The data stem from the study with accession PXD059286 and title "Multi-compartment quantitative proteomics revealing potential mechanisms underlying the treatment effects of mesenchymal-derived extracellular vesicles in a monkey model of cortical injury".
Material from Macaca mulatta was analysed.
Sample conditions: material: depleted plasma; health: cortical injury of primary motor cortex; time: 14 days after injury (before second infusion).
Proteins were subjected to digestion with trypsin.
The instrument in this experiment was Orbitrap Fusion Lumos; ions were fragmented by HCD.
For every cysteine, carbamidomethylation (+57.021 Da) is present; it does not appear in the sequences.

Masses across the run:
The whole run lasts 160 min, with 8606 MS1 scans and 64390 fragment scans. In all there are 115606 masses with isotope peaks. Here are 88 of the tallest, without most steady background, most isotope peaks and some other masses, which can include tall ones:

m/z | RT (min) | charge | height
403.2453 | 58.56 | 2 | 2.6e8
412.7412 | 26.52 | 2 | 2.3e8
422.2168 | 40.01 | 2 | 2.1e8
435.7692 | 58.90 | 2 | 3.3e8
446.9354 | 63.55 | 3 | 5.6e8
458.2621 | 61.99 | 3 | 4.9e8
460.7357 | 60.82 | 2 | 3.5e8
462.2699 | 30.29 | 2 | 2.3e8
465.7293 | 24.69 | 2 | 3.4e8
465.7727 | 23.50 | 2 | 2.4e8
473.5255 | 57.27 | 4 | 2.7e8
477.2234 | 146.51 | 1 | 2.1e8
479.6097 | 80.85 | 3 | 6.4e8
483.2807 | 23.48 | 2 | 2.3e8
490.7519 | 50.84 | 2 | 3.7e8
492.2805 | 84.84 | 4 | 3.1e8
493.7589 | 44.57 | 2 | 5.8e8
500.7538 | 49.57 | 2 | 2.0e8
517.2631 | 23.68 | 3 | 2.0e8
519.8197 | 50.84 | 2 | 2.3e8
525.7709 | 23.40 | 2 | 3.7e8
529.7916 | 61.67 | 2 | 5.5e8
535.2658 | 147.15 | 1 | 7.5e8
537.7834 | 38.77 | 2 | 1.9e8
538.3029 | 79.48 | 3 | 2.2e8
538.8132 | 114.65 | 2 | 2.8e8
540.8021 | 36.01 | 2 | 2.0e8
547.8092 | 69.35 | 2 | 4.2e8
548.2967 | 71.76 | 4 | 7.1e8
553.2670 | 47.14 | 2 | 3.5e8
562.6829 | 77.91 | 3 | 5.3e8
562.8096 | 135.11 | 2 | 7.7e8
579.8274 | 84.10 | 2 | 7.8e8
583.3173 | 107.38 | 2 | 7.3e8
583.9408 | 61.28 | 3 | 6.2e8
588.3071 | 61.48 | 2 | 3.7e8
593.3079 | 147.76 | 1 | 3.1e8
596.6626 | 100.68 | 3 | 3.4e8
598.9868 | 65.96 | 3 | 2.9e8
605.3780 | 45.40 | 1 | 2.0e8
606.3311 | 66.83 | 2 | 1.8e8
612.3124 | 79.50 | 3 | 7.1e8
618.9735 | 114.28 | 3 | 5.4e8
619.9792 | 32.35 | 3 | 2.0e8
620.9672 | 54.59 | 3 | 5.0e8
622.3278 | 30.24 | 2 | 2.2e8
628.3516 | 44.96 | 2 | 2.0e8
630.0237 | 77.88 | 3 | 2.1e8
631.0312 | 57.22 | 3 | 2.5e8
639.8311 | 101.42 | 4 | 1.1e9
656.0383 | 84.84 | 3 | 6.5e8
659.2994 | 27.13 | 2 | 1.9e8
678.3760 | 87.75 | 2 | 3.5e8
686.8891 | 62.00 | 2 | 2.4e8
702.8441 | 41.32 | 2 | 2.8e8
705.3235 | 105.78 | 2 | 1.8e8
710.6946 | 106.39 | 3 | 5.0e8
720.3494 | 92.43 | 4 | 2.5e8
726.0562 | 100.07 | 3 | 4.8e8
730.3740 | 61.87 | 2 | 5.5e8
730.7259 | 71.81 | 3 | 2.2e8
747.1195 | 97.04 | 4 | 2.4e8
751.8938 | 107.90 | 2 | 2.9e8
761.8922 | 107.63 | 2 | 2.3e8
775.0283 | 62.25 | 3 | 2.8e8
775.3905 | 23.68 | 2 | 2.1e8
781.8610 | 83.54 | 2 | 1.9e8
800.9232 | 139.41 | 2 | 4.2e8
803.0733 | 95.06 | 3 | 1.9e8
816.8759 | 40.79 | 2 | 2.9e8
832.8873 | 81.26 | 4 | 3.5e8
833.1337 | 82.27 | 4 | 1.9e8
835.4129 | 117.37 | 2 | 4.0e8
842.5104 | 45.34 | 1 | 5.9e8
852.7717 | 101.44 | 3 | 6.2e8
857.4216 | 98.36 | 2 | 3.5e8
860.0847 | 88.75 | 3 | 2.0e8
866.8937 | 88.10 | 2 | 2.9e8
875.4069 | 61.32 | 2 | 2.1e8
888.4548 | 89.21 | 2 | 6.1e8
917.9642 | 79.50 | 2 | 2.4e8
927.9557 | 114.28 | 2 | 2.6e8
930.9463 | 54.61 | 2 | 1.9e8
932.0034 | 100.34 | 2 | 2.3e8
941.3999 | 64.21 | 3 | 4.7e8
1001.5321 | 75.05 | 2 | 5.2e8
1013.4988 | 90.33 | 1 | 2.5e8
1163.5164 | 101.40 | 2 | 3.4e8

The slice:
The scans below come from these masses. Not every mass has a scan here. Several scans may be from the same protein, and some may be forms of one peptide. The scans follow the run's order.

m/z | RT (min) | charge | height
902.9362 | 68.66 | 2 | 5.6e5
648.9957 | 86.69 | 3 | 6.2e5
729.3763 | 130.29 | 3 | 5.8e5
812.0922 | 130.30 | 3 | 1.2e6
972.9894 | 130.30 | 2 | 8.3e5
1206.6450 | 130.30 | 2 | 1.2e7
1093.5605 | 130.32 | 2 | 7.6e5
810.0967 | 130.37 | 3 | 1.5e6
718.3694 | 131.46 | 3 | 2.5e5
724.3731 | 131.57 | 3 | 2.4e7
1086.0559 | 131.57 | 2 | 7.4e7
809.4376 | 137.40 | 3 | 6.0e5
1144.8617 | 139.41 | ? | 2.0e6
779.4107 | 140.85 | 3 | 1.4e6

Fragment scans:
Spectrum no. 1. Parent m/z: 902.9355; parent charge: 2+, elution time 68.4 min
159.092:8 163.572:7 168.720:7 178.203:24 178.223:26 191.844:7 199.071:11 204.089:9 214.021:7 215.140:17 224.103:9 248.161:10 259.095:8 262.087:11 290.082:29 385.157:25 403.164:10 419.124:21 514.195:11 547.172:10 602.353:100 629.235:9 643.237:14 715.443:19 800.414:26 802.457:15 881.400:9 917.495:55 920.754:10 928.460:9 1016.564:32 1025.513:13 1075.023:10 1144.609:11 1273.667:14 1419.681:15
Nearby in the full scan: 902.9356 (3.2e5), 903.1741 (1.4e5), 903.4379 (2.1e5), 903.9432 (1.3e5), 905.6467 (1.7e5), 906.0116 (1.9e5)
Ions assigned:
* 248.161 = y2
* 602.353 = y6
* 715.443 = y7
* 917.495 = y9
* 1016.564 = y10
* 1273.667 = y12
* 403.164 = b3
* 385.157 = b3-H2O
* 514.195 = b4-H2O
* 643.237 = b5-H2O
* 215.140 = a2
* 262.087 = internal CE-CO
* 290.082 = internal CE
* 419.124 = internal CEE
Proposed peptide: EICEEQVN(+0.98)SLPGSITK
P(correct): 0.98
Other contenders: nothing close

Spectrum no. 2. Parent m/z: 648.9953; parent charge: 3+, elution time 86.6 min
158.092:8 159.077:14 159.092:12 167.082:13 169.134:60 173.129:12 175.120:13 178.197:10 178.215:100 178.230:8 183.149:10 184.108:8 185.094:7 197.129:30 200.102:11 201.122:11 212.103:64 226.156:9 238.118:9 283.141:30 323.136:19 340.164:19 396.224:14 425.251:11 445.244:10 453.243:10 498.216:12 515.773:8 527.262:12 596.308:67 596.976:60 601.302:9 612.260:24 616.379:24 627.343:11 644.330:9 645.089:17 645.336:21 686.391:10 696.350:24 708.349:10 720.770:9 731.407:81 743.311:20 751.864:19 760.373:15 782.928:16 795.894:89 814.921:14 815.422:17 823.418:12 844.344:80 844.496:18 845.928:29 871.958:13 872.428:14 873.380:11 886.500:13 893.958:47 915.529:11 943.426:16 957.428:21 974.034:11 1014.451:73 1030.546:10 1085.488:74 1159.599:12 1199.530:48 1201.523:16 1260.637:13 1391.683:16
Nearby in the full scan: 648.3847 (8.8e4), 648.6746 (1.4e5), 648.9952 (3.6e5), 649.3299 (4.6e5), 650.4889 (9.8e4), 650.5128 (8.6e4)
Ions assigned:
* 616.379 = y5
* 731.407 = y6
* 844.496 = y7
* 915.529 = y8
* 1030.546 = y9
* 515.773 = y9++
* 1159.599 = y10
* 1260.637 = y11
* 1391.683 = y12
* 696.350 = y12++
* 760.373 = y13++
* 795.894 = y14++
* 893.958 = y16++
* 596.308 = y16+++
* 159.077 = b2
* 751.864 = y13-NH3++
* 238.118 = b3-H2O
* 396.224 = internal PVAQ
* 527.262 = internal PVAQM
Proposed peptide: GTPVAQMTEDAIDAERLK
P(correct): 0.99
Other contenders: nothing close

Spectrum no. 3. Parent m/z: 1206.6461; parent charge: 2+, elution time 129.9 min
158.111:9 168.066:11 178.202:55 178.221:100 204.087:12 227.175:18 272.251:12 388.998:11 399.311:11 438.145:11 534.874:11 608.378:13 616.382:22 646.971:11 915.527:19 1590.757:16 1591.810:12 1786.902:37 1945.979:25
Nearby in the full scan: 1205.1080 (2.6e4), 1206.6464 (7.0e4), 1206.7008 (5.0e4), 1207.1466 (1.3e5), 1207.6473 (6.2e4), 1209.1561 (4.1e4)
Ions assigned:
* 616.382 = y5
* 915.527 = y8
* 1786.902 = y16
* 227.175 = b2
* 608.378 = b6-H2O
Proposed peptide: ILLQGTPVAQMTEDAIDAERLK
P(correct): 0.60
Other contenders: nothing close

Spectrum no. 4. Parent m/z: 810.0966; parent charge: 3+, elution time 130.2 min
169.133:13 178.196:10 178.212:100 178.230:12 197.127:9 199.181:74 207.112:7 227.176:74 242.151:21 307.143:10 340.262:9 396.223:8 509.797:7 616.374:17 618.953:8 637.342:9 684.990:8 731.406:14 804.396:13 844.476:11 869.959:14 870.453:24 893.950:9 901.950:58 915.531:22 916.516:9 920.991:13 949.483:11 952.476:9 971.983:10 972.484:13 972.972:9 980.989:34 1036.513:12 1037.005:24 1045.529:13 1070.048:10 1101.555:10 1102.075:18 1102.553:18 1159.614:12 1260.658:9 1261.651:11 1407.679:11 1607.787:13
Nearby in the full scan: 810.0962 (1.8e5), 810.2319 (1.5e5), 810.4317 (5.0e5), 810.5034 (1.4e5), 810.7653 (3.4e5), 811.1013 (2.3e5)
Compared with scan 2, this peptide measures about 483.30 Da heavier. Shared peaks include that scan's y5, y6, y7, y8, y10 and y11.
Ions assigned:
* 616.374 = y5
* 731.406 = y6
* 844.476 = y7
* 915.531 = y8
* 1159.614 = y10
* 1260.658 = y11
* 1407.679 = y12
* 901.950 = y16++
* 952.476 = y17++
* 980.989 = y18++
* 1101.555 = y20++
* 227.176 = b2
* 340.262 = b3
* 869.959 = y16-CH4SO++
* 971.983 = y18-H2O++
* 972.484 = y18-NH3++
* 1036.513 = y19-NH3++
* 199.181 = a2
* 169.133 = internal PV-CO
* 197.127 = internal PV
* 242.151 = internal LQ
* 396.223 = internal PVAQ
* 870.453 = y16-CH4SO++ iso1
* 1261.651 = y11 iso1
Proposed peptide: ILLQGTPVAQM(+15.99)TEDAIDAERLK
P(correct): 0.99
Other contenders: nothing close

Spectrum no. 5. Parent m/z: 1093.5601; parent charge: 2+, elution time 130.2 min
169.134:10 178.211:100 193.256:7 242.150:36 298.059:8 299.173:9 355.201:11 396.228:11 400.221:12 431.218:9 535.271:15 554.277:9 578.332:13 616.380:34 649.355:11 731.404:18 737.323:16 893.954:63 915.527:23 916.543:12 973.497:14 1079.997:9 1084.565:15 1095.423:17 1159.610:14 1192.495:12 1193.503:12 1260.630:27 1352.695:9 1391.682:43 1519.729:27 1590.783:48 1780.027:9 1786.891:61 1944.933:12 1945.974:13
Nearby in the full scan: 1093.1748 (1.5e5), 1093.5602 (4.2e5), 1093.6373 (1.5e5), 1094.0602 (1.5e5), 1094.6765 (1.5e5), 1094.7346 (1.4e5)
Compared with scan 2, the neutral mass is about 241.14 Da heavier. Recurring here: that scan's y5, y6, y8, y10, y11, y12 and y16++. Shifted by that mass: that scan's b2 to 400.221 (b4 here).
Ions assigned:
* 616.380 = y5
* 731.404 = y6
* 915.527 = y8
* 1159.610 = y10
* 1260.630 = y11
* 1391.682 = y12
* 1519.729 = y13
* 1590.783 = y14
* 1786.891 = y16
* 893.954 = y16++
* 1944.933 = y18
* 242.150 = b2
* 299.173 = b3
* 400.221 = b4
* 578.332 = b6-H2O
* 649.355 = b7-H2O
* 1084.565 = prec-H2O++
Proposed peptide: LQGTPVAQMTEDAIDAERLK
P(correct): 0.99
Other contenders: nothing close

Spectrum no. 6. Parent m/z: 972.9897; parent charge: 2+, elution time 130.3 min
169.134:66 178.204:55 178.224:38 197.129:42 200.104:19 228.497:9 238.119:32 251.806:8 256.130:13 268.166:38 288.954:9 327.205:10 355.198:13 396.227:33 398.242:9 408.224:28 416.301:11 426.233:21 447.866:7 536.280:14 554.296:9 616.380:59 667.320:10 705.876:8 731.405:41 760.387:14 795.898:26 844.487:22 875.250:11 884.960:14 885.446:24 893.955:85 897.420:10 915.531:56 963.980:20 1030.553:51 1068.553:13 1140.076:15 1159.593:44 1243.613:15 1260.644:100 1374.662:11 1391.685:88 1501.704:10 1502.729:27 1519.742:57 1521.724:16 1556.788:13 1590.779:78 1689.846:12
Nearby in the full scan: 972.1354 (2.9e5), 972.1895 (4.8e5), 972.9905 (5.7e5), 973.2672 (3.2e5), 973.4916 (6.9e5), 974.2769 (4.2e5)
Same neutral mass as scan 2, in a different charge state, but 44 min later. The peaks in common include scan 2's y7, y8, y9, y10, y11, y12, y14++ and y16++.
Ions assigned:
* 416.301 = y3
* 616.380 = y5
* 731.405 = y6
* 844.487 = y7
* 915.531 = y8
* 1030.553 = y9
* 1159.593 = y10
* 1260.644 = y11
* 1391.685 = y12
* 1519.742 = y13
* 1590.779 = y14
* 795.898 = y14++
* 1689.846 = y15
* 893.955 = y16++
* 256.130 = b3
* 355.198 = b4
* 426.233 = b5
* 554.296 = b6
* 1243.613 = y11-NH3
* 1374.662 = y12-NH3
* 1502.729 = y13-NH3
* 884.960 = y16-H2O++
* 885.446 = y16-NH3++
* 238.119 = b3-H2O
* 408.224 = b5-H2O
* 536.280 = b6-H2O
* 667.320 = b7-H2O
* 897.420 = b9-H2O
* 327.205 = a4
* 398.242 = a5
* 963.980 = prec-H2O++
* 169.134 = internal PV-CO
* 197.129 = internal PV
* 200.104 = internal AQ
* 268.166 = internal PVA
* 396.227 = internal PVAQ
Proposed peptide: GTPVAQMTEDAIDAERLK
P(correct): 0.99
Other contenders: nothing close

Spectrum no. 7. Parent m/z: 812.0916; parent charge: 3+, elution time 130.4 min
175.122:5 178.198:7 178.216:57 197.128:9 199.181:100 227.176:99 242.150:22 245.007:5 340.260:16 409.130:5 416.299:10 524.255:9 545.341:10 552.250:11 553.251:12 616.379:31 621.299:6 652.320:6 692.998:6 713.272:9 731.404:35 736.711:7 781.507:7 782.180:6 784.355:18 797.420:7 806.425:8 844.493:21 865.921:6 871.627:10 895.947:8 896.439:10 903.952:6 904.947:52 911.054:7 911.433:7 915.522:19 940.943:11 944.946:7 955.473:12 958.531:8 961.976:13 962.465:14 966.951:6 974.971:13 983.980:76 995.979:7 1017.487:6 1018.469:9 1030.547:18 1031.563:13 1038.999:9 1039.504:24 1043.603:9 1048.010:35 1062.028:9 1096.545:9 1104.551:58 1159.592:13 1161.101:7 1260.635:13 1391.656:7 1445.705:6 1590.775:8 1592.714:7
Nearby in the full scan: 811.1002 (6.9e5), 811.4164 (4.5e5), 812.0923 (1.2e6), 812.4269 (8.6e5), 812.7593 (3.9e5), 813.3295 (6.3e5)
Ions assigned: no assignments
Proposed peptide: unknown

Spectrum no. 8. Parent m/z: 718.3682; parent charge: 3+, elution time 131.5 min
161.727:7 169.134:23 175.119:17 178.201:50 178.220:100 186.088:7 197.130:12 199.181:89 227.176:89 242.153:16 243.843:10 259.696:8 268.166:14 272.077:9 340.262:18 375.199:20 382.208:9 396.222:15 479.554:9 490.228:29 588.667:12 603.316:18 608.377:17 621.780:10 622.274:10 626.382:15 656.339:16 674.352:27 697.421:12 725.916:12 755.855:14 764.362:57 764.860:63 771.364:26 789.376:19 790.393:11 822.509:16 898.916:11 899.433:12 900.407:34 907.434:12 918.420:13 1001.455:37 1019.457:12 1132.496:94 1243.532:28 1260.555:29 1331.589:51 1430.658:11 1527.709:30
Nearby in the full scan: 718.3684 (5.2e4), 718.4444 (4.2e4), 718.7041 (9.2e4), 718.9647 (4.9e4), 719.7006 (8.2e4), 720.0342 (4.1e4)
Ions assigned: no assignments
Proposed peptide: no peptide assigned

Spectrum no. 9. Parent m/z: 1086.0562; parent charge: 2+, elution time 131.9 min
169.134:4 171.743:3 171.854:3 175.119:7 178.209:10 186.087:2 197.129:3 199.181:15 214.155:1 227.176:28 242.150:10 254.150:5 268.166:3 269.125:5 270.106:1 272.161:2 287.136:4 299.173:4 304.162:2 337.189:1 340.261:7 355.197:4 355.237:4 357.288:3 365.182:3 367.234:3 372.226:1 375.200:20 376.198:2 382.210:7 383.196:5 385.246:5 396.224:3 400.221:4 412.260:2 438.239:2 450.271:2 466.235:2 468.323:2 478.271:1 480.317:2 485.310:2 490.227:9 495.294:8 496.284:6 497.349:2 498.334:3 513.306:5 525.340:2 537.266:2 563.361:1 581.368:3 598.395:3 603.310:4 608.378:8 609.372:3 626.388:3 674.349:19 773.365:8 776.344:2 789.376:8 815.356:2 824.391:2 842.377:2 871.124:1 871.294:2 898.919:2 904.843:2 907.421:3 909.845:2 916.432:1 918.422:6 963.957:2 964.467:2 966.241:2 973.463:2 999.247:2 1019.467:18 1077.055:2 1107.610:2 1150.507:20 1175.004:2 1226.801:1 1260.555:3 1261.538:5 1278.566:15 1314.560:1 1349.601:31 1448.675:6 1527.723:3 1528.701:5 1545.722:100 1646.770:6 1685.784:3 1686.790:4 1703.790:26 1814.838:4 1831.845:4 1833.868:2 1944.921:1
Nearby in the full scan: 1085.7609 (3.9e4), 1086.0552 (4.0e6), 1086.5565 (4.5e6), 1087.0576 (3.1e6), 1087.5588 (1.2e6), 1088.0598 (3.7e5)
Compared with scan 4, the neutral mass is about 257.17 Da lighter. Shared peaks include scan 4's b2 and b3. Moved by the same mass, divided by the ion's charge: scan 4's y12 to 1150.507 (y10 here), y16++ to 773.365 (y14++ here).
Ions assigned:
* 175.119 = y1
* 304.162 = y2
* 375.200 = y3
* 490.227 = y4
* 603.310 = y5
* 674.349 = y6
* 789.376 = y7
* 918.422 = y8
* 1019.467 = y9
* 1150.507 = y10
* 1278.566 = y11
* 1349.601 = y12
* 1448.675 = y13
* 1545.722 = y14
* 773.365 = y14++
* 1646.770 = y15
* 1703.790 = y16
* 1831.845 = y17
* 916.432 = y17++
* 1944.921 = y18
* 227.176 = b2
* 340.261 = b3
* 468.323 = b4
* 525.340 = b5
* 626.388 = b6
* 287.136 = y2-NH3
* 1260.555 = y11-H2O
* 1261.538 = y11-NH3
* 1527.723 = y14-H2O
* 1528.701 = y14-NH3
* 1685.784 = y16-H2O
* 1814.838 = y17-NH3
* 907.421 = y17-H2O++
* 964.467 = y18-NH3++
* 608.378 = b6-H2O
* 199.181 = a2
* 497.349 = a5
* 598.395 = a6
* 1077.055 = prec-H2O++
* 169.134 = internal PV-CO
* 186.087 = internal QG
* 197.129 = internal PV
* 214.155 = internal LQ-CO
* 242.150 = internal LQ
* 268.166 = internal PVA
* 299.173 = internal LQG
* 355.197 = internal GTPV
* 355.237 = internal LLQ
* 396.224 = internal PVAQ
* 400.221 = internal LQGT
* 1686.790 = y16-H2O iso1
Proposed peptide: ILLQGTPVAQMTEDAIDAER
P(correct): 0.99
Other contenders: nothing close

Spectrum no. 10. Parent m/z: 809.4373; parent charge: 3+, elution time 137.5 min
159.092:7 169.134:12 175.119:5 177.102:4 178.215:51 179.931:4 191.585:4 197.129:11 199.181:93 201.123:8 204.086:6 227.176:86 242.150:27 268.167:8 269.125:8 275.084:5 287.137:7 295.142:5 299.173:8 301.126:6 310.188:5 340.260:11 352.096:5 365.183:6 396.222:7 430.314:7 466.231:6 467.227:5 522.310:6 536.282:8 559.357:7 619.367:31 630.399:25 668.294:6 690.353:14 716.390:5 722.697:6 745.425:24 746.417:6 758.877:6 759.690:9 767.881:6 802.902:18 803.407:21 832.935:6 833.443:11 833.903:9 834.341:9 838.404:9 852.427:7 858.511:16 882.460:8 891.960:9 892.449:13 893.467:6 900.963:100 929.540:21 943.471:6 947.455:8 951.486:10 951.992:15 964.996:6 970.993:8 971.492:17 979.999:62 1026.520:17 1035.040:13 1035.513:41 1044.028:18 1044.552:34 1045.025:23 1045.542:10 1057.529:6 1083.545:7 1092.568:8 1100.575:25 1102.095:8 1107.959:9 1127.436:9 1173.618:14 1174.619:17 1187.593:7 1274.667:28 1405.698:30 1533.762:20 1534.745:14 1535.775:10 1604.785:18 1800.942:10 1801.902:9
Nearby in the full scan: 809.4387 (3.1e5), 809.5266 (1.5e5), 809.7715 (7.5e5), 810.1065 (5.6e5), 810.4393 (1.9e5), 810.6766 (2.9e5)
Compared with scan 4, this peptide measures about 1.98 Da lighter. Recurring here: scan 4's b2 and b3. Moved by the same mass, divided by the ion's charge: that scan's y12 to 1405.698, y16++ to 900.963, y17++ to 951.486, y18++ to 979.999, y20++ to 1100.575.
Ions assigned:
* 430.314 = y3
* 559.357 = y4
* 630.399 = y5
* 745.425 = y6
* 858.511 = y7
* 929.540 = y8
* 1044.552 = y9
* 1173.618 = y10
* 1274.667 = y11
* 1405.698 = y12
* 1533.762 = y13
* 1604.785 = y14
* 802.902 = y14++
* 852.427 = y15++
* 1800.942 = y16
* 900.963 = y16++
* 951.486 = y17++
* 979.999 = y18++
* 1044.028 = y19++
* 1100.575 = y20++
* 227.176 = b2
* 340.260 = b3
* 758.877 = y13-NH3++
* 891.960 = y16-H2O++
* 892.449 = y16-NH3++
* 970.993 = y18-H2O++
* 971.492 = y18-NH3++
* 1035.040 = y19-H2O++
* 1035.513 = y19-NH3++
* 199.181 = a2
* 169.134 = internal PV-CO
* 197.129 = internal PV
* 242.150 = internal LQ
* 268.167 = internal PVA
* 269.125 = internal QGT-H2O
* 287.137 = internal QGT
* 299.173 = internal LQG
* 396.222 = internal PVAQ
* 803.407 = y14++ iso1
* 951.992 = y17++ iso1
* 1174.619 = y10 iso1
Proposed peptide: ILLQGTPVAQMTEDAIDAER(+14.02)LK
P(correct): 0.85
Other contenders: nothing close

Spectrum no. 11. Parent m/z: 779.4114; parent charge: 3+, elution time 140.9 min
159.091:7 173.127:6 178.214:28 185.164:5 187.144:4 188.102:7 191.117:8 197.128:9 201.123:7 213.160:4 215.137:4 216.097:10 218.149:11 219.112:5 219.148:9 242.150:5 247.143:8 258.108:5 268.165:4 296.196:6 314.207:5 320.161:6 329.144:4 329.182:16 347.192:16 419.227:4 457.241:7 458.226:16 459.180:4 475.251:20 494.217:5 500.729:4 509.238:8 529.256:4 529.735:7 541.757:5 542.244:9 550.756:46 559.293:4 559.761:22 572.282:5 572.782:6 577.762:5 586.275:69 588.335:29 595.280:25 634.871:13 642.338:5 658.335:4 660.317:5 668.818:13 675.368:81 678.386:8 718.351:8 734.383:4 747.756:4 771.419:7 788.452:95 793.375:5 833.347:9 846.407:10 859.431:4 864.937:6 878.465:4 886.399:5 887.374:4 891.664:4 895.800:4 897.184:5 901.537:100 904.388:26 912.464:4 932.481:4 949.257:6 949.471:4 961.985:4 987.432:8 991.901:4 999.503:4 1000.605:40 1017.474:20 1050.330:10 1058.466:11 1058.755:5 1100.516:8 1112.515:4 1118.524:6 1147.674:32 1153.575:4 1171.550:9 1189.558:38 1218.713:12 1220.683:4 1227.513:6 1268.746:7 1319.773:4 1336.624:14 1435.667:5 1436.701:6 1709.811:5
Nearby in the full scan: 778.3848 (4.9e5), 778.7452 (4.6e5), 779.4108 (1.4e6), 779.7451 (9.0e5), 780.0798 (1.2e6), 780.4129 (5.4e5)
Ions assigned:
* 218.149 = y2
* 347.192 = y3
* 475.251 = y4
* 588.335 = y5
* 675.368 = y6
* 788.452 = y7
* 901.537 = y8
* 1000.605 = y9
* 1147.674 = y10
* 1218.713 = y11
* 1319.773 = y12
* 216.097 = b2
* 459.180 = b4
* 833.347 = b7
* 904.388 = b8
* 1017.474 = b9
* 509.238 = b9++
* 1118.524 = b10
* 559.761 = b10++
* 1189.558 = b11
* 595.280 = b11++
* 1336.624 = b12
* 668.818 = b12++
* 718.351 = b13++
* 201.123 = y2-NH3
* 329.182 = y3-H2O
* 457.241 = y4-H2O
* 458.226 = y4-NH3
* 658.335 = y6-NH3
* 771.419 = y7-NH3
* 500.729 = b9-NH3++
* 1100.516 = b10-H2O
* 550.756 = b10-H2O++
* 1171.550 = b11-H2O
* 586.275 = b11-H2O++
* 188.102 = a2
* 185.164 = internal VL-CO
* 187.144 = internal LT-CO
* 191.117 = internal AF-CO
* 197.128 = internal LT-H2O
* 213.160 = internal VL
* 215.137 = internal LT
* 219.112 = internal AF
* 219.148 = internal FV-CO
* 242.150 = internal LQ
* 247.143 = internal FV
* 258.108 = internal QE
* 296.196 = internal LIS-H2O
* 314.207 = internal LIS
* 320.161 = internal TAF
* 329.144 = internal QEA
* 419.227 = internal TAFV
Proposed peptide: NTNEKDMALTAFVLISLQEAK
P(correct): 0.99
Other contenders: nothing close

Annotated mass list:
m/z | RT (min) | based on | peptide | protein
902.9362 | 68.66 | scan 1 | EICEEQVN(+0.98)SLPGSITK | Complement C3 (H9EXI6)
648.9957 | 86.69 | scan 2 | GTPVAQMTEDAIDAERLK | Complement C3 (H9EXI6)
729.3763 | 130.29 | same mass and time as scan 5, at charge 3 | LQGTPVAQMTEDAIDAERLK | Complement C3 (H9EXI6)
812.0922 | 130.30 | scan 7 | unassigned | -
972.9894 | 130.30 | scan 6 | GTPVAQMTEDAIDAERLK | Complement C3 (H9EXI6)
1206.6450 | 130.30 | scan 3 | ILLQGTPVAQMTEDAIDAERLK (uncertain) | Complement C3 (H9EXI6), if the peptide is right
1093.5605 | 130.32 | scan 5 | LQGTPVAQMTEDAIDAERLK | Complement C3 (H9EXI6)
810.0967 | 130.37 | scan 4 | ILLQGTPVAQM(+15.99)TEDAIDAERLK | Complement C3 (H9EXI6)
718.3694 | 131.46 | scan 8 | unassigned | -
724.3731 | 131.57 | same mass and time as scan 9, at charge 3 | ILLQGTPVAQMTEDAIDAER | Complement C3 (H9EXI6)
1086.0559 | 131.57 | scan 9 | ILLQGTPVAQMTEDAIDAER | Complement C3 (H9EXI6)
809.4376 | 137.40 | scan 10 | ILLQGTPVAQMTEDAIDAER(+14.02)LK | Complement C3 (H9EXI6)
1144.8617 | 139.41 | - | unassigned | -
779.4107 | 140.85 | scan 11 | NTNEKDMALTAFVLISLQEAK | Complement C3 (H9EXI6)

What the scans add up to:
- Scans 1, 2, 4, 5, 6, 9, 10 and 11: 6 peptides of Complement C3 (C3, H9EXI6). These scans cover residues 980-1001 and 1135-1171 of its 1663 residues. Scan 3 may belong here too.